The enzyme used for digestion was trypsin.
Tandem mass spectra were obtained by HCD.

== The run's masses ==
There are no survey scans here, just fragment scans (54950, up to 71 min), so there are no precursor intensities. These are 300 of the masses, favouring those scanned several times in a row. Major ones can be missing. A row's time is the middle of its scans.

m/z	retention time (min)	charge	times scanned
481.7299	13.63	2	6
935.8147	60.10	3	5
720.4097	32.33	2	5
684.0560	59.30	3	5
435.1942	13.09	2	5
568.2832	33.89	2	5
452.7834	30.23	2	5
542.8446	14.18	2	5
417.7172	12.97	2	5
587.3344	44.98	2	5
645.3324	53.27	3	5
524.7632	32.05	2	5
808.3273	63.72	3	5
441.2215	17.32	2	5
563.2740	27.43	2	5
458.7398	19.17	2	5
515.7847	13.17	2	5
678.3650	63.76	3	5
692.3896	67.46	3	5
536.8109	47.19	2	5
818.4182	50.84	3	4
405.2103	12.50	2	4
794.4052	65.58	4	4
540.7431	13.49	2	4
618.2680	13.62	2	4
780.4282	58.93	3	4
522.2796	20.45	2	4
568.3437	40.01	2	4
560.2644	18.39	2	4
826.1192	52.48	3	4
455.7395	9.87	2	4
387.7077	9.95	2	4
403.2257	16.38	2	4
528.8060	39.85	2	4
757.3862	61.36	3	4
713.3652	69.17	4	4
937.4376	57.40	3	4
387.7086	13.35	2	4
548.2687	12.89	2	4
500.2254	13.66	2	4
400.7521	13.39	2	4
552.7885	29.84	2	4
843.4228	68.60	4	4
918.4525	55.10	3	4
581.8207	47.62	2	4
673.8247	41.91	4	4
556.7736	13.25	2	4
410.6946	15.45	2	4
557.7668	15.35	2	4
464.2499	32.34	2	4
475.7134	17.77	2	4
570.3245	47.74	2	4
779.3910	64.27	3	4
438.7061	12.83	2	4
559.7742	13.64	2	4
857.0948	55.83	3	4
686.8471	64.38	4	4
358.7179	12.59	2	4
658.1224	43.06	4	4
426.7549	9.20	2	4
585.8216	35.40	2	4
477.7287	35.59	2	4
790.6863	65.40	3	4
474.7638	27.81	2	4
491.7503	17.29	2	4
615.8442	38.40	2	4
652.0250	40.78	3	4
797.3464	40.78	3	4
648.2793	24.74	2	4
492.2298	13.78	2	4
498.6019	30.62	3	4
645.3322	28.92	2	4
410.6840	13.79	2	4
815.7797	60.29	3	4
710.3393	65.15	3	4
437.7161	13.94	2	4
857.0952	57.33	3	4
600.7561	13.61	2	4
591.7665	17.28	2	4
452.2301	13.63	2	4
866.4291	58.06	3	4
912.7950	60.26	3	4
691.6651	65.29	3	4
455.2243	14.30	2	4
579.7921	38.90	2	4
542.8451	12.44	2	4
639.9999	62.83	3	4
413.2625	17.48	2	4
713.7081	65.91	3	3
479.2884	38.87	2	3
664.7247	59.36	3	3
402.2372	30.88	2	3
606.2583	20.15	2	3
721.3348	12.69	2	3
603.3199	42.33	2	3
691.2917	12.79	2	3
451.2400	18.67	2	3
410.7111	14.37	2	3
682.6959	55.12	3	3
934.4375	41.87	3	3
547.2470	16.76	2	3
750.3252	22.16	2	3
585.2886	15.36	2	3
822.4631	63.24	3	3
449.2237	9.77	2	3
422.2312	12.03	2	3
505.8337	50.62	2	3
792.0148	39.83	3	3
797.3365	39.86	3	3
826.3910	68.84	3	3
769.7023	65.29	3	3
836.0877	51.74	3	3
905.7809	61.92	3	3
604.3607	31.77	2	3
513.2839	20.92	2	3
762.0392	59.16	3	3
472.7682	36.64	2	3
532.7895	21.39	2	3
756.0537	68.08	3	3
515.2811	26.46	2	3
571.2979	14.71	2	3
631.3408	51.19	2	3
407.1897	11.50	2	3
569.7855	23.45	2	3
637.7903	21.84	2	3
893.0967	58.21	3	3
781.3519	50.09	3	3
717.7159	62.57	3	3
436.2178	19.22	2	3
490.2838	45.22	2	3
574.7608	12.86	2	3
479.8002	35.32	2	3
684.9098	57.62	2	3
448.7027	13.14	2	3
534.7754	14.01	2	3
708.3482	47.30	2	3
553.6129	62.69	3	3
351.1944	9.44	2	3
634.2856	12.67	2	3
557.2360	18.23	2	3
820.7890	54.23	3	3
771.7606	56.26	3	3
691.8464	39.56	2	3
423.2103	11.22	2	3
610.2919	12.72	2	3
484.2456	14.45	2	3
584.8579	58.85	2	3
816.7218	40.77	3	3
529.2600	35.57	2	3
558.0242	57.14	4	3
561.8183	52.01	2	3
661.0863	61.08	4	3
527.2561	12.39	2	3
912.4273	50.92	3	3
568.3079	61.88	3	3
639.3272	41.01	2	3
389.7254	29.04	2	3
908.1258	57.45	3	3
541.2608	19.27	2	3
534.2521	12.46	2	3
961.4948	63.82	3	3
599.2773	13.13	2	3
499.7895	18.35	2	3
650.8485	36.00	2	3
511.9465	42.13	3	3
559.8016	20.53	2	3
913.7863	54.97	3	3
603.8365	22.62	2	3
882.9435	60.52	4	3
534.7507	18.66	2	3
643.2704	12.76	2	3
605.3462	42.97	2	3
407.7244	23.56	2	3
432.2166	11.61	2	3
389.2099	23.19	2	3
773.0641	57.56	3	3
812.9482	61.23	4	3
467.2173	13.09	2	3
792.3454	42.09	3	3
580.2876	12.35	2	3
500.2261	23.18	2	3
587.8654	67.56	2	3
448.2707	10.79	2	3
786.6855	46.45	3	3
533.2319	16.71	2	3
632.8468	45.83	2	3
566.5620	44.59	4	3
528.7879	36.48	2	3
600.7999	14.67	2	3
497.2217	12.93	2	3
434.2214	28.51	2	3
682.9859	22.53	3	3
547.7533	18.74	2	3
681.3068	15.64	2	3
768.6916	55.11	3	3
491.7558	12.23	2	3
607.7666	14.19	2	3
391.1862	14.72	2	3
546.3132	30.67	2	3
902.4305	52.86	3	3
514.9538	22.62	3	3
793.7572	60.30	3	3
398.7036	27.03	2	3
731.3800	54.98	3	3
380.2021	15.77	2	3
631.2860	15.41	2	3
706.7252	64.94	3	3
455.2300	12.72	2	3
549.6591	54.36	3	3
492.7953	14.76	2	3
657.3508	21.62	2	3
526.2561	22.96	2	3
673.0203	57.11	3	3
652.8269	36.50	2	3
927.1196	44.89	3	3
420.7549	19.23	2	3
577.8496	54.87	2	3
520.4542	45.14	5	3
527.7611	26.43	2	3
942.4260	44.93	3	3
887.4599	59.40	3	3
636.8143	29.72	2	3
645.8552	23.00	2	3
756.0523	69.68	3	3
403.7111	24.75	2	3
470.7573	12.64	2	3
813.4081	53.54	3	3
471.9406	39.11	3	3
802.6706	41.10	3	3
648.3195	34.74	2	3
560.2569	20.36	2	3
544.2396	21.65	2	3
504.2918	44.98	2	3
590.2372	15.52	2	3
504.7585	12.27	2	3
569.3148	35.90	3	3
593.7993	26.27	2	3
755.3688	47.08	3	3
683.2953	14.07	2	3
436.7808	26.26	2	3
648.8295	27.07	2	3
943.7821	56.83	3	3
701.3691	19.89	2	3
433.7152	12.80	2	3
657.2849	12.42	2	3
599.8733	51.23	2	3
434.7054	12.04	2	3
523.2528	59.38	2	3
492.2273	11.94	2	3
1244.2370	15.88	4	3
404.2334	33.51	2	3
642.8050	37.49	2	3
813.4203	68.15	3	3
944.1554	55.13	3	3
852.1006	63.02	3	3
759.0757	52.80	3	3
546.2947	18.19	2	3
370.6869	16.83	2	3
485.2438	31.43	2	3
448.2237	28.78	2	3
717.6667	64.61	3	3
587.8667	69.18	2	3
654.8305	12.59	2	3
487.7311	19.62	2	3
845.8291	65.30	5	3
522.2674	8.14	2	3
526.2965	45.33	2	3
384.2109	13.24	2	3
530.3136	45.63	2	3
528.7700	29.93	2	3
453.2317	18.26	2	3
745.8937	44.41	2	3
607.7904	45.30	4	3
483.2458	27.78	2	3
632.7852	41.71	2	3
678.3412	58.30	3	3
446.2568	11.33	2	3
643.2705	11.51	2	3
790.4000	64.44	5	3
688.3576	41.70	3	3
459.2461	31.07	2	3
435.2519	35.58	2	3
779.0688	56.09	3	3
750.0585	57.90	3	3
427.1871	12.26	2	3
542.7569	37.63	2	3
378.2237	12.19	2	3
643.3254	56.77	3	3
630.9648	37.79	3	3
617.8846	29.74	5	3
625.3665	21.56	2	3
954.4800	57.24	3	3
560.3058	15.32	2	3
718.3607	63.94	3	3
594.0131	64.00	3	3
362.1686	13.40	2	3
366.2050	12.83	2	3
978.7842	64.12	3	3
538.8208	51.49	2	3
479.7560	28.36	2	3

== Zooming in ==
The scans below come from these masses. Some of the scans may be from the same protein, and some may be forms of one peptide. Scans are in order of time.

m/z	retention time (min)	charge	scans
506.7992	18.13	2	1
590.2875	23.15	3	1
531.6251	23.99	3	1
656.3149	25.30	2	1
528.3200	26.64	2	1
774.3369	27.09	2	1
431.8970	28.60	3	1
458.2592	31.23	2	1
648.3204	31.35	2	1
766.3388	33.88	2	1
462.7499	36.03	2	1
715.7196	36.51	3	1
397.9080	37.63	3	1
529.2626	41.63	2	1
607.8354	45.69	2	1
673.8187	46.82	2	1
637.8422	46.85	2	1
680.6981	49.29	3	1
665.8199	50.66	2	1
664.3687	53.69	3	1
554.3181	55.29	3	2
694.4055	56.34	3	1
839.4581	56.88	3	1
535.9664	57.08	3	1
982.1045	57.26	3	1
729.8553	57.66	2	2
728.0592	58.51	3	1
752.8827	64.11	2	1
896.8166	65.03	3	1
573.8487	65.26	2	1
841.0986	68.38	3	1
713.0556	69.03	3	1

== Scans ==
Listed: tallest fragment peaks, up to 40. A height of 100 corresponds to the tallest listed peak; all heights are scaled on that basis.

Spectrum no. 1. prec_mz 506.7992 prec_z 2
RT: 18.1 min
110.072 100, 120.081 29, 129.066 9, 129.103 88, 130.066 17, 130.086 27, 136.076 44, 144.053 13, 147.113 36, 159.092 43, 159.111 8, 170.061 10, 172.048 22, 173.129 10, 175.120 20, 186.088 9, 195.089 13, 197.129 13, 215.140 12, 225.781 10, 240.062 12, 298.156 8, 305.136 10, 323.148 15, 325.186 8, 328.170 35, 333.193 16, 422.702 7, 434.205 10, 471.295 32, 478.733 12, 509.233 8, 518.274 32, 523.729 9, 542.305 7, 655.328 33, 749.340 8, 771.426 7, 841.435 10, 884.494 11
Candidate sequences: {"KLYHPNLK": "70%"}
Fragment assignments:
147.11 → y1
471.30 → y4
771.43 → y6
884.49 → y7
542.31 → b4
129.10 → y1-H2O
130.09 → y1-NH3
325.19 → PNL internal
110.07 → immonium H
136.08 → immonium Y

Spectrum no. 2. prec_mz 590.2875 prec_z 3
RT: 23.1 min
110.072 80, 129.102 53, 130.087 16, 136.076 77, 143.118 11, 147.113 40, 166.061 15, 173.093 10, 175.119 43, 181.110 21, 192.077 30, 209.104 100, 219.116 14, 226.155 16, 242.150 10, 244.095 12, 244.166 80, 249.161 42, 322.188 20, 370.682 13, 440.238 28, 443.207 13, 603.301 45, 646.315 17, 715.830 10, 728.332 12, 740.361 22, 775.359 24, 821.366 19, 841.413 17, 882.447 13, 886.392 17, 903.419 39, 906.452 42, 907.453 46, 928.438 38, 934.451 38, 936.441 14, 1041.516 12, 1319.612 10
Candidate sequences: {"AHIQDYISTHYGAHR": "99%"}
Fragment assignments:
175.12 → y1
440.24 → y4
603.30 → y5
740.36 → y6
370.68 → y6++
1041.52 → y9
1319.61 → y11
209.10 → b2
322.19 → b3
728.33 → b6
841.41 → b7
928.44 → b8
715.83 → y12-NH3++
181.11 → a2
242.15 → IQ internal
244.10 → QD internal
110.07 → immonium H
136.08 → immonium Y

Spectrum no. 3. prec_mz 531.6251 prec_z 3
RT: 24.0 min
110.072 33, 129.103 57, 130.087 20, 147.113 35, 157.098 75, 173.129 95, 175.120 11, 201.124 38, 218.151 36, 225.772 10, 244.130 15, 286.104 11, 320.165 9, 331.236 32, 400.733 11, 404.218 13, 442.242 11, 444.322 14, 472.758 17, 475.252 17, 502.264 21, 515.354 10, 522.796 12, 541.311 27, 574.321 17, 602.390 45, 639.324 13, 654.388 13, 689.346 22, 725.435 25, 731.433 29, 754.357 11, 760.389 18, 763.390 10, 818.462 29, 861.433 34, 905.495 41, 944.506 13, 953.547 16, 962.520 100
Candidate sequences: {"GRDIVIAIDHGPNSK with an M+1 precursor": "99%"}
Fragment assignments:
147.11 → y1
502.26 → y5
639.32 → y6
320.17 → y6++
754.36 → y7
442.24 → b4
541.31 → b5
725.44 → b7
953.55 → b9
574.32 → b11++
129.10 → y1-H2O
130.09 → y1-NH3
110.07 → immonium H

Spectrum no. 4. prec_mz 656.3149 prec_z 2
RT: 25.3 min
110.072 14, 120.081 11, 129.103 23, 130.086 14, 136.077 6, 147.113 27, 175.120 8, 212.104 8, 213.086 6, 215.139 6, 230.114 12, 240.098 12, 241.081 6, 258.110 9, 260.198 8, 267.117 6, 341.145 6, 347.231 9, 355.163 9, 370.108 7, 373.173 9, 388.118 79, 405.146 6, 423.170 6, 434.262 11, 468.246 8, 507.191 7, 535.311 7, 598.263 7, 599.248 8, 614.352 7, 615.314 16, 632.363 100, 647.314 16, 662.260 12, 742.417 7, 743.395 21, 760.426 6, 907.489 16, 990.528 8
Candidate sequences: {"QEM(ox)FQPTSSIK": "99%"}
Fragment assignments:
147.11 → y1
260.20 → y2
347.23 → y3
434.26 → y4
535.31 → y5
632.36 → y6
760.43 → y7
907.49 → y8
258.11 → b2
405.15 → b3
129.10 → y1-H2O
130.09 → y1-NH3
614.35 → y6-H2O
742.42 → y7-H2O
743.40 → y7-NH3
990.53 → y9-CH4SO
240.10 → b2-H2O
241.08 → b2-NH3
341.15 → b3-CH4SO
388.12 → b3-NH3
662.26 → b5-H2O
230.11 → a2
647.31 → parent-H2O++
373.17 → PTSS internal
423.17 → M(ox)FQ internal
120.08 → immonium F

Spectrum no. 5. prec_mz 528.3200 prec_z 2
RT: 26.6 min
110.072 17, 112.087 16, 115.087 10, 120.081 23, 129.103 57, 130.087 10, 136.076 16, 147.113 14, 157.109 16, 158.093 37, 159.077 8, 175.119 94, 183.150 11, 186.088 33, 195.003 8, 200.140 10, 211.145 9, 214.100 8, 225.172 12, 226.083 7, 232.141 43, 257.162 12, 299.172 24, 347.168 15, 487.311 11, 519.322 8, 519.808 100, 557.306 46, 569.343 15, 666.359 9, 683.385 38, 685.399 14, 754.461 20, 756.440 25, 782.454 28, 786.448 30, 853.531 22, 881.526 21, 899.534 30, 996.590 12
Candidate sequences: {"RLGLENVVR": "99%"}
Fragment assignments:
175.12 → y1
786.45 → y7
899.53 → y8
569.34 → b5
683.39 → b6
782.45 → b7
881.53 → b8
157.11 → y1-H2O
158.09 → y1-NH3
257.16 → y2-NH3
666.36 → b6-NH3
754.46 → a7
853.53 → a8
519.81 → parent-NH3++
112.09 → immonium R-NH3

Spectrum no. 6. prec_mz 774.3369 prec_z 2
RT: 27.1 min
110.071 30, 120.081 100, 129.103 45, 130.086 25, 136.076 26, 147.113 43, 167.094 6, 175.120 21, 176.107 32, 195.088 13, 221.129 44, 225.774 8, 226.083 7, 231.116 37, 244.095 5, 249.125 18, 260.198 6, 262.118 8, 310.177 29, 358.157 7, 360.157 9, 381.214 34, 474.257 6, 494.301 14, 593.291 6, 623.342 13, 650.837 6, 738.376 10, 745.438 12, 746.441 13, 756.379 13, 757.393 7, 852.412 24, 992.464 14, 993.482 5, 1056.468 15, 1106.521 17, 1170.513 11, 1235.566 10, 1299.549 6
Candidate sequences: {"FTENGM(ox)NDELAYK": "99%"}
Fragment assignments:
147.11 → y1
310.18 → y2
381.21 → y3
494.30 → y4
623.34 → y5
738.38 → y6
852.41 → y7
1056.47 → y9
1170.51 → y10
1299.55 → y11
249.13 → b2
129.10 → y1-H2O
130.09 → y1-NH3
1106.52 → y10-CH4SO
1235.57 → y11-CH4SO
231.12 → b2-H2O
360.16 → b3-H2O
221.13 → a2
226.08 → EN-H2O internal
244.10 → EN internal
120.08 → immonium F
136.08 → immonium Y

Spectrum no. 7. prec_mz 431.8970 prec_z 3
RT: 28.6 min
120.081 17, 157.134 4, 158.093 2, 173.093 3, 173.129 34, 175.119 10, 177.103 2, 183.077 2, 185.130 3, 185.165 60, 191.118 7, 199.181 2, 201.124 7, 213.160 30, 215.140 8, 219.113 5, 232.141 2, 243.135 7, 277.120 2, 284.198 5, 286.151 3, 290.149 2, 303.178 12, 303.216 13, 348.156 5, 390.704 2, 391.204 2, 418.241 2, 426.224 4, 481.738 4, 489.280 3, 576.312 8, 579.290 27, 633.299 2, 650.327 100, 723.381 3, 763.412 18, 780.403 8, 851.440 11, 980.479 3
Candidate sequences: {"SLIEAGFSADKR": "99%"}
Fragment assignments:
175.12 → y1
303.22 → y2
418.24 → y3
489.28 → y4
576.31 → y5
723.38 → y6
780.40 → y7
390.70 → y7++
851.44 → y8
426.22 → y8++
980.48 → y9
201.12 → b2
158.09 → y1-NH3
481.74 → y9-H2O++
173.13 → a2
120.08 → immonium F

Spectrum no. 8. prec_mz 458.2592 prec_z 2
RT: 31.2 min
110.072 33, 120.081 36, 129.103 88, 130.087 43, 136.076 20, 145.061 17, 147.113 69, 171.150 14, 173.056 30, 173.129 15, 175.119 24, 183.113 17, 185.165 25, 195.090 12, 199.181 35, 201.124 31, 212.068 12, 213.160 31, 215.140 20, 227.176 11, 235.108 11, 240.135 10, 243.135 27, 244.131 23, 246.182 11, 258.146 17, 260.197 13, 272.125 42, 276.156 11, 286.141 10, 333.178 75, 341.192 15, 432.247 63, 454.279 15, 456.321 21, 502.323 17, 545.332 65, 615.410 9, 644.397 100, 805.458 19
Candidate sequences: {"DGVVLGVEK": "65%", "DGVVLVGEK": "25%"}
Fragment assignments (first sequence):
147.11 → y1
276.16 → y2
432.25 → y4
545.33 → y5
644.40 → y6
173.06 → b2
272.13 → b3
129.10 → y1-H2O
130.09 → y1-NH3
258.15 → y2-H2O
145.06 → a2
244.13 → a3
185.17 → VL-CO internal
213.16 → VL internal
286.14 → GVE internal

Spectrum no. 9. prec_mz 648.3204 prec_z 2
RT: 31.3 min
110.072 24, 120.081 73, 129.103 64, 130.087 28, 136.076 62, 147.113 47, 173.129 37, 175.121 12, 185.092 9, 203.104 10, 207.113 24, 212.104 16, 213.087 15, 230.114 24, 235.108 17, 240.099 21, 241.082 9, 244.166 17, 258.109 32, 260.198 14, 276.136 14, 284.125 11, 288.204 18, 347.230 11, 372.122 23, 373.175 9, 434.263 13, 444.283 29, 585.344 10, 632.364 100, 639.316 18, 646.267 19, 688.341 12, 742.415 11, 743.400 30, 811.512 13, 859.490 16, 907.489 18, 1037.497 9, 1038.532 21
Relative to scan 4, the neutral mass is about 15.99 Da lighter. Shared peaks include scan 4's b2, y1, y2, y3, y4, y6 and y8.
Candidate sequences: {"QEMFQPTSSIK": "99%"}
Fragment assignments:
147.11 → y1
260.20 → y2
347.23 → y3
434.26 → y4
632.36 → y6
907.49 → y8
1038.53 → y9
258.11 → b2
129.10 → y1-H2O
130.09 → y1-NH3
742.42 → y7-H2O
743.40 → y7-NH3
240.10 → b2-H2O
241.08 → b2-NH3
372.12 → b3-NH3
646.27 → b5-H2O
230.11 → a2
639.32 → parent-H2O++
276.14 → FQ internal
373.18 → PTSS internal
120.08 → immonium F

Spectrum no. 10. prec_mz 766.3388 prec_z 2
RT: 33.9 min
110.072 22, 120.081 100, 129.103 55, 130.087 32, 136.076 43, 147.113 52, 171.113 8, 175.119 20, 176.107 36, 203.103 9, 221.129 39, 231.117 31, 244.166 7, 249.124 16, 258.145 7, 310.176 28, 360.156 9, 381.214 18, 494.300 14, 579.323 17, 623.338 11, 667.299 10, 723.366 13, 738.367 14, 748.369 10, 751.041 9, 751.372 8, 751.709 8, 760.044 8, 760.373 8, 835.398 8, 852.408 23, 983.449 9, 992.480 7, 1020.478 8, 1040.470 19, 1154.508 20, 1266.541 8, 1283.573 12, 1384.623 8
Against scan 6, the neutral mass is about 16.00 Da lighter. Shared peaks include that scan's b2, y1, y2, y3, y4, y5, y6 and y7. Moved by the same mass: scan 6's y9 to 1040.47, y10 to 1154.51, y11 to 1283.57.
Candidate sequences: {"FTENGMNDELAYK": "99%"}
Fragment assignments:
147.11 → y1
310.18 → y2
381.21 → y3
494.30 → y4
623.34 → y5
738.37 → y6
852.41 → y7
983.45 → y8
1040.47 → y9
1154.51 → y10
1283.57 → y11
1384.62 → y12
249.12 → b2
129.10 → y1-H2O
130.09 → y1-NH3
835.40 → y7-NH3
1266.54 → y11-NH3
231.12 → b2-H2O
360.16 → b3-H2O
221.13 → a2
120.08 → immonium F
136.08 → immonium Y

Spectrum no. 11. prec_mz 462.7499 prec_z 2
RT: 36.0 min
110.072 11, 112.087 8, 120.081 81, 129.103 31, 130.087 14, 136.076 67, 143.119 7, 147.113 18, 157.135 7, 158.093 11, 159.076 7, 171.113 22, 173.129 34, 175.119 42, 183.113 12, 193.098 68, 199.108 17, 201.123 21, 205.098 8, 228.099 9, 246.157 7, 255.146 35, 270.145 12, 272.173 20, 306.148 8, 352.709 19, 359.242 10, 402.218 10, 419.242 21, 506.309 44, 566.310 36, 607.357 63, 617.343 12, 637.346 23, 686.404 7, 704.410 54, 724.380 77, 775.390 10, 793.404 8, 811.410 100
Candidate sequences: {"ISSAFFPR": "50%", "LSSAFFPR": "50%"}
Fragment assignments (first sequence):
175.12 → y1
272.17 → y2
419.24 → y3
566.31 → y4
637.35 → y5
724.38 → y6
811.41 → y7
201.12 → b2
158.09 → y1-NH3
255.15 → y2-NH3
402.22 → y3-NH3
793.40 → y7-H2O
183.11 → b2-H2O
270.15 → b3-H2O
173.13 → a2
159.08 → SA internal
306.15 → SAF internal
112.09 → immonium R-NH3
120.08 → immonium F

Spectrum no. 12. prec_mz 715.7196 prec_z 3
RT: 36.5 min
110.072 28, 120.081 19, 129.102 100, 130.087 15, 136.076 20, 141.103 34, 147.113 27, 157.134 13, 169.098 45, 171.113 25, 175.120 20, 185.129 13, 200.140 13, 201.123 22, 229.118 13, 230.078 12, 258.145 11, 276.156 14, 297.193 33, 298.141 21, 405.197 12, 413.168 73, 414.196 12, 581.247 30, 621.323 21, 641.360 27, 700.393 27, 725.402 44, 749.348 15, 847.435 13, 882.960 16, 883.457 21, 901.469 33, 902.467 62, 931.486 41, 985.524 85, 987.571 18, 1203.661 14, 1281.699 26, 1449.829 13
Candidate sequences: {"LGLPAEDPAPAKPSTPVVEEK": "99%"}
Fragment assignments:
147.11 → y1
276.16 → y2
405.20 → y3
700.39 → y6
985.52 → y9
1281.70 → y12
641.36 → y12++
725.40 → y14++
847.44 → y16++
882.96 → y17++
931.49 → y18++
621.32 → y18+++
171.11 → b2
129.10 → y1-H2O
130.09 → y1-NH3
258.15 → y2-H2O
297.19 → PAK internal
298.14 → PAE internal
413.17 → PAED internal
883.46 → y17++ M+1

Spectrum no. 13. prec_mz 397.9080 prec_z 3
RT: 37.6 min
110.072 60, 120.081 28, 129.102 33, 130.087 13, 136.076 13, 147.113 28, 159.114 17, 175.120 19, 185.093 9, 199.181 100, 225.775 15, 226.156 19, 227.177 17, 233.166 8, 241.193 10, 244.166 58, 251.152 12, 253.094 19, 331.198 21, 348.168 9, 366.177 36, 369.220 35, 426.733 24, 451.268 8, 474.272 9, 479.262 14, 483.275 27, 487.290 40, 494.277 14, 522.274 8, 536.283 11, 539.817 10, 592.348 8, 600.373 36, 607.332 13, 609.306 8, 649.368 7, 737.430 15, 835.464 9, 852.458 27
Candidate sequences: {"ILLDHLGVSPK": "99%"}
Fragment assignments:
147.11 → y1
244.17 → y2
331.20 → y3
487.29 → y5
600.37 → y6
737.43 → y7
369.22 → y7++
852.46 → y8
426.73 → y8++
483.28 → y9++
539.82 → y10++
227.18 → b2
592.35 → b5
129.10 → y1-H2O
130.09 → y1-NH3
226.16 → y2-H2O
474.27 → y9-H2O++
199.18 → a2
185.09 → SP internal
251.15 → HL internal
253.09 → DH internal
366.18 → LDH internal
479.26 → LLDH internal
110.07 → immonium H

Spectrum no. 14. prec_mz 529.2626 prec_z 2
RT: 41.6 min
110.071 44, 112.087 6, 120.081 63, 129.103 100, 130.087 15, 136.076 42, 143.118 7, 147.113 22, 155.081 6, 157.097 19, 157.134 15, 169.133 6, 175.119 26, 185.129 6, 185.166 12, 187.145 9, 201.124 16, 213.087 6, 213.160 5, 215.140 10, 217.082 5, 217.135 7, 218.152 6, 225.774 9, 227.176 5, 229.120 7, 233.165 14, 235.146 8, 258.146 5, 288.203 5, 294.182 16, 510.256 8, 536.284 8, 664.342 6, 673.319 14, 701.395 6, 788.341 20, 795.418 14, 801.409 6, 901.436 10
Candidate sequences: {"GVLDYSEFK": "99%"}
Fragment assignments:
147.11 → y1
294.18 → y2
510.26 → y4
673.32 → y5
788.34 → y6
901.44 → y7
157.10 → b2
130.09 → y1-NH3
129.10 → a2
185.17 → VL-CO internal
201.12 → LD-CO internal
213.16 → VL internal
217.08 → SE internal
229.12 → LD internal
120.08 → immonium F
136.08 → immonium Y

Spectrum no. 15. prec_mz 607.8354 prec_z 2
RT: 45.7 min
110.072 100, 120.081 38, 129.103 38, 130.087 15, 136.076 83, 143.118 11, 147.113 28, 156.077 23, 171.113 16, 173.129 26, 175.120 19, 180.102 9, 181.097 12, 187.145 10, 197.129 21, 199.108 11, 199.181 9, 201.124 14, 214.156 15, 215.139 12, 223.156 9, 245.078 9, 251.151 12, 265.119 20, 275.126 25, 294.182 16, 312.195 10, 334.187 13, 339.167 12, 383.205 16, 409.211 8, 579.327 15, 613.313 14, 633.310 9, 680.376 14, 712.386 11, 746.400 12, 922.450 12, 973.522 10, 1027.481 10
Candidate sequences: {"QINLLDEELK": "90%"}
Fragment assignments:
147.11 → y1
633.31 → y5
746.40 → y6
973.52 → y8
129.10 → y1-H2O
130.09 → y1-NH3
339.17 → b3-NH3
214.16 → a2

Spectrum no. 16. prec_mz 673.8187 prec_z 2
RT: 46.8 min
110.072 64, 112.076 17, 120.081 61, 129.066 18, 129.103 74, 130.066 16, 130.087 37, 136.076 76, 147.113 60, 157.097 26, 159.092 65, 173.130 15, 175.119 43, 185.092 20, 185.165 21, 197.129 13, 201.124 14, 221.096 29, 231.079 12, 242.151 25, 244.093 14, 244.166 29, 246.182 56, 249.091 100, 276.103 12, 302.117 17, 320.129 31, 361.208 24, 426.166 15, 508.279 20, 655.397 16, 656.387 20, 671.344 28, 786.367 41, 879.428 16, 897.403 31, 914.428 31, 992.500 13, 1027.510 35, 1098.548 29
Candidate sequences: {"M(ox)TALQDYFDVK": "99%"}
Fragment assignments:
147.11 → y1
246.18 → y2
361.21 → y3
508.28 → y4
671.34 → y5
786.37 → y6
914.43 → y7
1027.51 → y8
1098.55 → y9
249.09 → b2
320.13 → b3
129.10 → y1-H2O
130.09 → y1-NH3
897.40 → y7-NH3
185.09 → b2-CH4SO
231.08 → b2-H2O
302.12 → b3-H2O
221.10 → a2
242.15 → LQ internal
244.09 → QD internal
426.17 → DYF internal
120.08 → immonium F
136.08 → immonium Y

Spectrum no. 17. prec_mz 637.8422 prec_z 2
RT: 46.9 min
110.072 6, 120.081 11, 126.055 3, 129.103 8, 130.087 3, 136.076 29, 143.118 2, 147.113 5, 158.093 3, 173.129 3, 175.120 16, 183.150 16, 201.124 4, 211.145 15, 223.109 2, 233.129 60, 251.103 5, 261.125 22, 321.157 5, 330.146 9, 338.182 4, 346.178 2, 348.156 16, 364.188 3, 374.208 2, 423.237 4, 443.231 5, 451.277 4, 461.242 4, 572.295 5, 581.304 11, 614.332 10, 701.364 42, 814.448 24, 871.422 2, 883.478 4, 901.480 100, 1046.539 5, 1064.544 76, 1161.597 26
Candidate sequences: {"IPYSISYIYR": "99%"}
Fragment assignments:
175.12 → y1
338.18 → y2
614.33 → y4
701.36 → y5
814.45 → y6
901.48 → y7
1064.54 → y8
1161.60 → y9
581.30 → y9++
211.15 → b2
374.21 → b3
461.24 → b4
158.09 → y1-NH3
321.16 → y2-NH3
883.48 → y7-H2O
1046.54 → y8-H2O
572.30 → y9-H2O++
443.23 → b4-H2O
183.15 → a2
173.13 → SI-CO internal
201.12 → SI internal
223.11 → YS-CO internal
233.13 → PY-CO internal
251.10 → YS internal
261.13 → PY internal
330.15 → PYS-H2O internal
346.18 → YSI-H2O internal
348.16 → PYS internal
364.19 → YSI internal
136.08 → immonium Y

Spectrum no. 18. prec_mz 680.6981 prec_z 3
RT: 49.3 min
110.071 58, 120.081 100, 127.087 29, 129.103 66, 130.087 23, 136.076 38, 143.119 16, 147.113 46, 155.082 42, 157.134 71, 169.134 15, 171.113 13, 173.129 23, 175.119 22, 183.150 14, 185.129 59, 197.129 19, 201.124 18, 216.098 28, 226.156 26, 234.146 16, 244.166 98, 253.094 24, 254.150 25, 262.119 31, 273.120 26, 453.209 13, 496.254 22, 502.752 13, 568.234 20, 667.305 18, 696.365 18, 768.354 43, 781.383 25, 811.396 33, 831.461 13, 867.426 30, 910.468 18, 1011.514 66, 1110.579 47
Candidate sequences: {"LASQGIFNVVTVDSIHDPK": "99%"}
Fragment assignments:
147.11 → y1
244.17 → y2
496.25 → y4
696.37 → y6
811.40 → y7
910.47 → y8
1011.51 → y9
1110.58 → y10
185.13 → b2
129.10 → y1-H2O
130.09 → y1-NH3
226.16 → y2-H2O
254.15 → b3-H2O
157.13 → a2
143.12 → GI-CO internal
171.11 → GI internal
173.13 → VT-CO internal
201.12 → VT internal
216.10 → SQ internal
253.09 → HD internal
262.12 → FN internal
273.12 → SQG internal
453.21 → DSIH internal
110.07 → immonium H
120.08 → immonium F

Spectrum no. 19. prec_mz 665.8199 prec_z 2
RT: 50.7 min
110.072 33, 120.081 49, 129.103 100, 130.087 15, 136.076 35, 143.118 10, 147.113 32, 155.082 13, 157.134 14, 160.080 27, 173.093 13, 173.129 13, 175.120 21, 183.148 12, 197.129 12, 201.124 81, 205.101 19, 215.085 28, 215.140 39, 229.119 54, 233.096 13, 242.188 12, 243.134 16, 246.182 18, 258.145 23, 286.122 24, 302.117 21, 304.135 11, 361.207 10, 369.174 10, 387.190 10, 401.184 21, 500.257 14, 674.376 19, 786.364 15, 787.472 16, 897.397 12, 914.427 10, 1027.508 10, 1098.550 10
Against scan 16, this peptide measures about 16.00 Da lighter. Shared peaks include that scan's y1, y2, y3, y6, y7, y8 and y9. Shifted by that mass: scan 16's b2 to 233.10, b3 to 304.14.
Candidate sequences: {"MTALQDYFDVK": "99%"}
Fragment assignments:
147.11 → y1
246.18 → y2
361.21 → y3
786.36 → y6
914.43 → y7
1027.51 → y8
1098.55 → y9
233.10 → b2
304.14 → b3
129.10 → y1-H2O
130.09 → y1-NH3
897.40 → y7-NH3
215.09 → b2-H2O
286.12 → b3-H2O
205.10 → a2
120.08 → immonium F
136.08 → immonium Y

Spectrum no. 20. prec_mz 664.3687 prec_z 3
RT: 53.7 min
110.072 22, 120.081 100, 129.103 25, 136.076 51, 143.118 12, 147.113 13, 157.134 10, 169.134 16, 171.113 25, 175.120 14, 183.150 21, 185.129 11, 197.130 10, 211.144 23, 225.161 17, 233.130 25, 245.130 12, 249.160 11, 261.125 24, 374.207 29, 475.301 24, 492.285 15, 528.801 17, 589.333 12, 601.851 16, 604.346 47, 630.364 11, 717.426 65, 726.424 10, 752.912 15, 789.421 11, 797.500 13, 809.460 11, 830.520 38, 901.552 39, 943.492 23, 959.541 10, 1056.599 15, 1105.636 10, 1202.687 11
Candidate sequences: {"LPYLASSGPGFALLETARK": "80%", "LPYLSSGAPGFALLETARK": "15%"}
Fragment assignments (first sequence):
147.11 → y1
475.30 → y4
604.35 → y5
717.43 → y6
830.52 → y7
901.55 → y8
1105.64 → y10
1202.69 → y11
601.85 → y11++
630.36 → y12++
752.91 → y15++
809.46 → y16++
211.14 → b2
374.21 → b3
789.42 → b8
943.49 → b10
129.10 → y1-H2O
183.15 → a2
157.13 → LA-CO internal
185.13 → LA internal
233.13 → PY-CO internal
261.13 → PY internal
120.08 → immonium F
136.08 → immonium Y

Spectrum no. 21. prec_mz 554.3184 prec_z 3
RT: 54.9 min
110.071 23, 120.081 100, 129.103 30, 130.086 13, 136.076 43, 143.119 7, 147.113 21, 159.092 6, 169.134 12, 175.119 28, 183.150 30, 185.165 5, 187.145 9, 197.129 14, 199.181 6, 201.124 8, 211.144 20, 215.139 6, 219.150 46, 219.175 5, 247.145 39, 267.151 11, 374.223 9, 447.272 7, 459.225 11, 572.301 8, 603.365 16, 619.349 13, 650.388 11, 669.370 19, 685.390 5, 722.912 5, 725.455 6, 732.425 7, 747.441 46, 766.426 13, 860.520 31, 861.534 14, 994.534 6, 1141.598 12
Candidate sequences: {"IPIPVFDIYGVGSRK": "99%"}
Fragment assignments:
147.11 → y1
447.27 → y4
603.37 → y6
766.43 → y7
994.53 → y9
1141.60 → y10
669.37 → y12++
211.14 → b2
129.10 → y1-H2O
130.09 → y1-NH3
183.15 → a2
169.13 → PV-CO internal
197.13 → PV internal
219.15 → VF-CO internal
247.15 → VF internal
459.23 → PVFD internal
120.08 → immonium F
136.08 → immonium Y

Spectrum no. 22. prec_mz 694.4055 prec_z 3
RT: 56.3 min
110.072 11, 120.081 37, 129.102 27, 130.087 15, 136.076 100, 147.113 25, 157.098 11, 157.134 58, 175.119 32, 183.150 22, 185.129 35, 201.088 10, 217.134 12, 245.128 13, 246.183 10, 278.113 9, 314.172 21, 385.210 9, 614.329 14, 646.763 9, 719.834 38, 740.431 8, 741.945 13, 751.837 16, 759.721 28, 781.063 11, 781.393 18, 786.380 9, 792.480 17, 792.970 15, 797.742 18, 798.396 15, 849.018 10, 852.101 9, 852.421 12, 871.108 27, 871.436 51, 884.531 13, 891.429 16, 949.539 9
Candidate sequences: {"ALEALTGAVFQRPPLISAVK": "90%"}
Fragment assignments:
147.11 → y1
246.18 → y2
741.95 → y14++
849.02 → y16++
884.53 → y17++
185.13 → b2
314.17 → b3
385.21 → b4
129.10 → y1-H2O
130.09 → y1-NH3
157.13 → a2
120.08 → immonium F

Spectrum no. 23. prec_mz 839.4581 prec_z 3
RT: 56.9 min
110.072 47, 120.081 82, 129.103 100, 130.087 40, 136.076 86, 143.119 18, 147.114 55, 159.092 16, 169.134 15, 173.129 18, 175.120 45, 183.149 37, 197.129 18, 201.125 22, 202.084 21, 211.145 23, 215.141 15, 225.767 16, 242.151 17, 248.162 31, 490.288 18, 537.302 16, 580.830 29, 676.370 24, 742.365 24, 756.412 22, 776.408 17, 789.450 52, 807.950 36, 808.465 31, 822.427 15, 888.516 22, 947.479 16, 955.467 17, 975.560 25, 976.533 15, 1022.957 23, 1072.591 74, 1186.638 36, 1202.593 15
Candidate sequences: {"YGKLDVIVSNAAVNPSVDAILETK": "90%"}
Fragment assignments:
147.11 → y1
248.16 → y2
490.29 → y4
1072.59 → y10
1186.64 → y11
676.37 → b6
789.45 → b7
888.52 → b8
975.56 → b9
580.83 → b11++
129.10 → y1-H2O
130.09 → y1-NH3
242.15 → AAV internal
136.08 → immonium Y

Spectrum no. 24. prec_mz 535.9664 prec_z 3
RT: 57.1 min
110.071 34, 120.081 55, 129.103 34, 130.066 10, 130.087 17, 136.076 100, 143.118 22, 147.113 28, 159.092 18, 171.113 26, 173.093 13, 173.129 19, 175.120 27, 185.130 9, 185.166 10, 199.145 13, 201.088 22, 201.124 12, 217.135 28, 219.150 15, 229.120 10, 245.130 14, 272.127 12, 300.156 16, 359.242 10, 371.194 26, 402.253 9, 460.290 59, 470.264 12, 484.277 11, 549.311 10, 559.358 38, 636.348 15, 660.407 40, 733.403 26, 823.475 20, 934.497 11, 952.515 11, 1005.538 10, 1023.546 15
Candidate sequences: {"VAAEVIAEYTVTALR": "99%"}
Fragment assignments:
175.12 → y1
359.24 → y3
460.29 → y4
559.36 → y5
660.41 → y6
823.48 → y7
952.52 → y8
1023.55 → y9
171.11 → b2
371.19 → b4
470.26 → b5
934.50 → y8-H2O
1005.54 → y9-H2O
143.12 → a2
173.09 → TA internal
173.13 → TV-CO internal
185.13 → IA internal
201.09 → AE internal
201.12 → TV internal
229.12 → EV internal
272.13 → AAE internal
300.16 → AEV internal
136.08 → immonium Y

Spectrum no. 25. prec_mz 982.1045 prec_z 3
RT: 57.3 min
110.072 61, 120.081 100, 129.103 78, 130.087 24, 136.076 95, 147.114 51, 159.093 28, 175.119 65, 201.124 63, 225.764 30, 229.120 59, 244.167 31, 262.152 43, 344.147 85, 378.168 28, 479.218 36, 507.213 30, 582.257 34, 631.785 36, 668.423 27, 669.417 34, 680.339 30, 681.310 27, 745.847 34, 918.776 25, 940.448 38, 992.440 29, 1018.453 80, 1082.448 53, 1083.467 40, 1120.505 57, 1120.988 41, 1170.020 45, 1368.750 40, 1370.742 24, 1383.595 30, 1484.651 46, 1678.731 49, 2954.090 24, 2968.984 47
Candidate sequences: {"VEDYVVGFDELGHTDEFSTEELEER": "90%"}
Fragment assignments:
175.12 → y1
992.44 → y8
1383.60 → y11
1484.65 → y12
1678.73 → y14
1018.45 → y17++
1120.51 → y19++
1170.02 → y20++
229.12 → b2
344.15 → b3
507.21 → b4
1083.47 → y18-NH3++
201.12 → a2
479.22 → a4
378.17 → DYV internal
110.07 → immonium H
120.08 → immonium F
136.08 → immonium Y

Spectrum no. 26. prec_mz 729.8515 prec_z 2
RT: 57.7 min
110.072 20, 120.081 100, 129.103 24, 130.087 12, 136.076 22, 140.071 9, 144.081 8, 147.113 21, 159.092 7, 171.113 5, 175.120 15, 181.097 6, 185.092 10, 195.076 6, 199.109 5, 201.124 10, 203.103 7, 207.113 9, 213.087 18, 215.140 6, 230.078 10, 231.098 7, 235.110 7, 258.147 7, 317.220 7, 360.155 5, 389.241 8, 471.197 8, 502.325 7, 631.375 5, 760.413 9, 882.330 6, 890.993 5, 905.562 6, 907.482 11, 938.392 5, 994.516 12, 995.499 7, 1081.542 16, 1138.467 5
Candidate sequences: {"ETFSSFEELLEK": "99%"}
Fragment assignments:
147.11 → y1
389.24 → y3
502.33 → y4
631.38 → y5
760.41 → y6
907.48 → y7
994.52 → y8
1081.54 → y9
231.10 → b2
129.10 → y1-H2O
130.09 → y1-NH3
258.15 → y2-H2O
213.09 → b2-H2O
360.16 → b3-H2O
203.10 → a2
207.11 → FS-CO internal
235.11 → FS internal
120.08 → immonium F

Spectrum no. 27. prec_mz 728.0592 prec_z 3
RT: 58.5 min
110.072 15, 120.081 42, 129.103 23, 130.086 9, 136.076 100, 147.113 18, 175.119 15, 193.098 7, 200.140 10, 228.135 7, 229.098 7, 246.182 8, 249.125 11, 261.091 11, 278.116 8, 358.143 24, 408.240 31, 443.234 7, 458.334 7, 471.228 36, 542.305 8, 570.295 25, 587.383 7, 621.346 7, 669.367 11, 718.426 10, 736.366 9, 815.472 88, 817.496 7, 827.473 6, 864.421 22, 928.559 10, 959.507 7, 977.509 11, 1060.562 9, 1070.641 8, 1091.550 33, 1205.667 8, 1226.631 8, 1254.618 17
Candidate sequences: {"VSSPHIDQLGGYLPMELVVK": "99%"}
Fragment assignments:
147.11 → y1
246.18 → y2
458.33 → y4
587.38 → y5
718.43 → y6
815.47 → y7
408.24 → y7++
928.56 → y8
1205.67 → y11
621.35 → b6
736.37 → b7
864.42 → b8
977.51 → b9
1091.55 → b11
1254.62 → b12
129.10 → y1-H2O
130.09 → y1-NH3
959.51 → b9-H2O
228.14 → LGG internal
261.09 → ME internal
278.12 → GGY internal
358.14 → PME internal
471.23 → LPME internal
570.30 → PMELV internal
669.37 → PMELVV internal
110.07 → immonium H
136.08 → immonium Y

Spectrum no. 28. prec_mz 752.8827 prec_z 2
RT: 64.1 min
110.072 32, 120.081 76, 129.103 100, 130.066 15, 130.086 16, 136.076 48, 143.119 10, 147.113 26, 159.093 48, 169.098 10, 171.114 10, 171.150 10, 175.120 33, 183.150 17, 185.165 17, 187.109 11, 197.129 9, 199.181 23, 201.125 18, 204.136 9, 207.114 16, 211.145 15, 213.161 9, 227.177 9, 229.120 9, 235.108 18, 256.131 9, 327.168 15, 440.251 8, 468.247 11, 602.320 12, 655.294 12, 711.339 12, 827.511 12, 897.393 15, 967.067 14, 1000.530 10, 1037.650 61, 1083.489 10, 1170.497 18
Candidate sequences: {"LIWDNAYSTFFK": "60%"}
Fragment assignments:
147.11 → y1
227.18 → b2
129.10 → y1-H2O
130.09 → y1-NH3
199.18 → a2
120.08 → immonium F
136.08 → immonium Y
159.09 → immonium W

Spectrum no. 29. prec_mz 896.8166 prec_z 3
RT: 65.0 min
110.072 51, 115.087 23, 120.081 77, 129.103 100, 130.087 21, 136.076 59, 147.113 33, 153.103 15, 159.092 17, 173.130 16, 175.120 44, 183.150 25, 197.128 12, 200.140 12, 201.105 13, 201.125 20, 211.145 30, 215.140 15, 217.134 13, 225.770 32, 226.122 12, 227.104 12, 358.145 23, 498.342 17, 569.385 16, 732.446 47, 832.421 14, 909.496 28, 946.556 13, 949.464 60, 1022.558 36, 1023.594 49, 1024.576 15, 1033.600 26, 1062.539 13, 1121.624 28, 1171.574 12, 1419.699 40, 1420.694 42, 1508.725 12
Candidate sequences: {"QEN(deam)ARVPIIVTGNDFSTLYAPLIR": "60%", "Q(deam)ENARVPIIVTGNDFSTLYAPLIR": "25%"}
Fragment assignments (first sequence):
175.12 → y1
498.34 → y4
569.39 → y5
732.45 → y6
946.56 → y8
1033.60 → y9
909.50 → b8
1022.56 → b9
1121.62 → b10
120.08 → immonium F
136.08 → immonium Y

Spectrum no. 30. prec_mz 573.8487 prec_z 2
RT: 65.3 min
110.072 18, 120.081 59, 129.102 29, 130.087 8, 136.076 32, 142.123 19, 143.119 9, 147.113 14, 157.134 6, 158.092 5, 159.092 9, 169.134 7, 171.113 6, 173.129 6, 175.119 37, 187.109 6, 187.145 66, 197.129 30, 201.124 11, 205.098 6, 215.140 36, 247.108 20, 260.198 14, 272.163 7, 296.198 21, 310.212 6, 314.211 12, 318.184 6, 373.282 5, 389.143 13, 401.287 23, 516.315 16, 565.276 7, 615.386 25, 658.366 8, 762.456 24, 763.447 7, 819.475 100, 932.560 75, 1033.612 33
Candidate sequences: {"ITLGFVDLLR": "99%"}
Fragment assignments:
175.12 → y1
401.29 → y3
516.32 → y4
615.39 → y5
762.46 → y6
819.48 → y7
932.56 → y8
1033.61 → y9
215.14 → b2
158.09 → y1-NH3
197.13 → b2-H2O
310.21 → b3-H2O
187.15 → a2
143.12 → LG-CO internal
171.11 → LG internal
205.10 → GF internal
272.16 → TLG internal
318.18 → LGF internal
120.08 → immonium F

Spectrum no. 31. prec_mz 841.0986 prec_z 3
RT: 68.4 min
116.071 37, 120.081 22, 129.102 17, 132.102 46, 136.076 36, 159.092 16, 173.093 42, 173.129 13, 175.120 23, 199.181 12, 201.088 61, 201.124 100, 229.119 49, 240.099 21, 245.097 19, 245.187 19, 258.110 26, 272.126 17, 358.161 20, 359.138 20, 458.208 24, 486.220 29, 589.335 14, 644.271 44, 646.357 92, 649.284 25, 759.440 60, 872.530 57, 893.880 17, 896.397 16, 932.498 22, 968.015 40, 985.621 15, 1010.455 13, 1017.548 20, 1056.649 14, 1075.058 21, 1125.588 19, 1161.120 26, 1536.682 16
Candidate sequences: {"AEATDVANAVLDGTDAILLGAETLR with a sodium ion in place of a proton (+21.982 Da) (unlocalised)": "90%"}
Fragment assignments:
175.12 → y1
589.34 → y5
646.36 → y6
759.44 → y7
872.53 → y8
985.62 → y9
1056.65 → y10
932.50 → y18++
968.02 → y19++
1017.55 → y20++
1075.06 → y21++
1125.59 → y22++
1161.12 → y23++
201.09 → b2
272.13 → b3
1536.68 → b16
173.09 → a2
240.10 → GAE-H2O internal
258.11 → GAE internal

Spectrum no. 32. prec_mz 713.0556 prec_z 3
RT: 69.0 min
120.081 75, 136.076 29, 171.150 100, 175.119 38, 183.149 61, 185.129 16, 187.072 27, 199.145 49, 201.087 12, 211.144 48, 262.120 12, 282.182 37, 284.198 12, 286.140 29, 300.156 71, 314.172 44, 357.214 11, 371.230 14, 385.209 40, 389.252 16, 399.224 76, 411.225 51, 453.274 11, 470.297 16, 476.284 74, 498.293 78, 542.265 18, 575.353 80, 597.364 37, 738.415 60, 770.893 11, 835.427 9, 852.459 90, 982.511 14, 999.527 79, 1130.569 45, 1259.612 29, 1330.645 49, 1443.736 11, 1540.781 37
Candidate sequences: {"VVDALVPLAEMFNYVSTLR": "90%"}
Fragment assignments:
175.12 → y1
389.25 → y3
476.28 → y4
575.35 → y5
738.42 → y6
852.46 → y7
999.53 → y8
1130.57 → y9
1259.61 → y10
1330.65 → y11
1443.74 → y12
1540.78 → y13
770.89 → y13++
199.15 → b2
314.17 → b3
385.21 → b4
498.29 → b5
597.36 → b6
835.43 → y7-NH3
171.15 → a2
357.21 → a4
470.30 → a5
183.15 → PL-CO internal
185.13 → AL internal
187.07 → DA internal
201.09 → AE internal
211.14 → PL internal
262.12 → FN internal
282.18 → PLA internal
284.20 → ALV internal
286.14 → VDA internal
300.16 → DAL internal
399.22 → VDAL internal
411.23 → PLAE internal
542.27 → PLAEM internal
120.08 → immonium F
136.08 → immonium Y

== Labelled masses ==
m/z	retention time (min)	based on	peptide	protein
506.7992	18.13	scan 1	KLYHPNLK (uncertain)	-
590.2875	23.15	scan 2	AHIQDYISTHYGAHR	-
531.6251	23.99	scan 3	GRDIVIAIDHGPNSK with an M+1 precursor	-
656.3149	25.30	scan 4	QEM(ox)FQPTSSIK	-
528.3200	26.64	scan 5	RLGLENVVR	-
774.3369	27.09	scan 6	FTENGM(ox)NDELAYK	-
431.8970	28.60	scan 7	SLIEAGFSADKR	-
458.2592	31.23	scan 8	DGVVLGVEK (uncertain)	-
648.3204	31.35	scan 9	QEMFQPTSSIK	-
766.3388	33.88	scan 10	FTENGMNDELAYK	-
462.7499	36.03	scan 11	ISSAFFPR (I or L uncertain)	acylaminoacyl-peptidase (A0A3B5Z1J7)
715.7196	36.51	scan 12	LGLPAEDPAPAKPSTPVVEEK	-
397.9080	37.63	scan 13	ILLDHLGVSPK	-
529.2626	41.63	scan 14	GVLDYSEFK	-
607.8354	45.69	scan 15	QINLLDEELK	-
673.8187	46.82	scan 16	M(ox)TALQDYFDVK	-
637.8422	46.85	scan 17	IPYSISYIYR	-
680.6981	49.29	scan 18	LASQGIFNVVTVDSIHDPK	-
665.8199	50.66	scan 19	MTALQDYFDVK	-
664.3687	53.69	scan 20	LPYLASSGPGFALLETARK (uncertain)	-
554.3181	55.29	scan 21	IPIPVFDIYGVGSRK	-
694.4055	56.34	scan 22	ALEALTGAVFQRPPLISAVK	-
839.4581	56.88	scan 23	YGKLDVIVSNAAVNPSVDAILETK	-
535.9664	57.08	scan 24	VAAEVIAEYTVTALR	-
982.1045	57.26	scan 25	VEDYVVGFDELGHTDEFSTEELEER	-
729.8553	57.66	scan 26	ETFSSFEELLEK	-
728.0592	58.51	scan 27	VSSPHIDQLGGYLPMELVVK	-
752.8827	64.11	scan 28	LIWDNAYSTFFK (uncertain)	-
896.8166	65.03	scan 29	QEN(deam)ARVPIIVTGNDFSTLYAPLIR (site uncertain)	-
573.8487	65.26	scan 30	ITLGFVDLLR	-
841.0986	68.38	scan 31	AEATDVANAVLDGTDAILLGAETLR and a sodium ion in place of a proton (+21.982 Da), position not fixed by the fragments	-
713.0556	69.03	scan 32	VVDALVPLAEMFNYVSTLR	-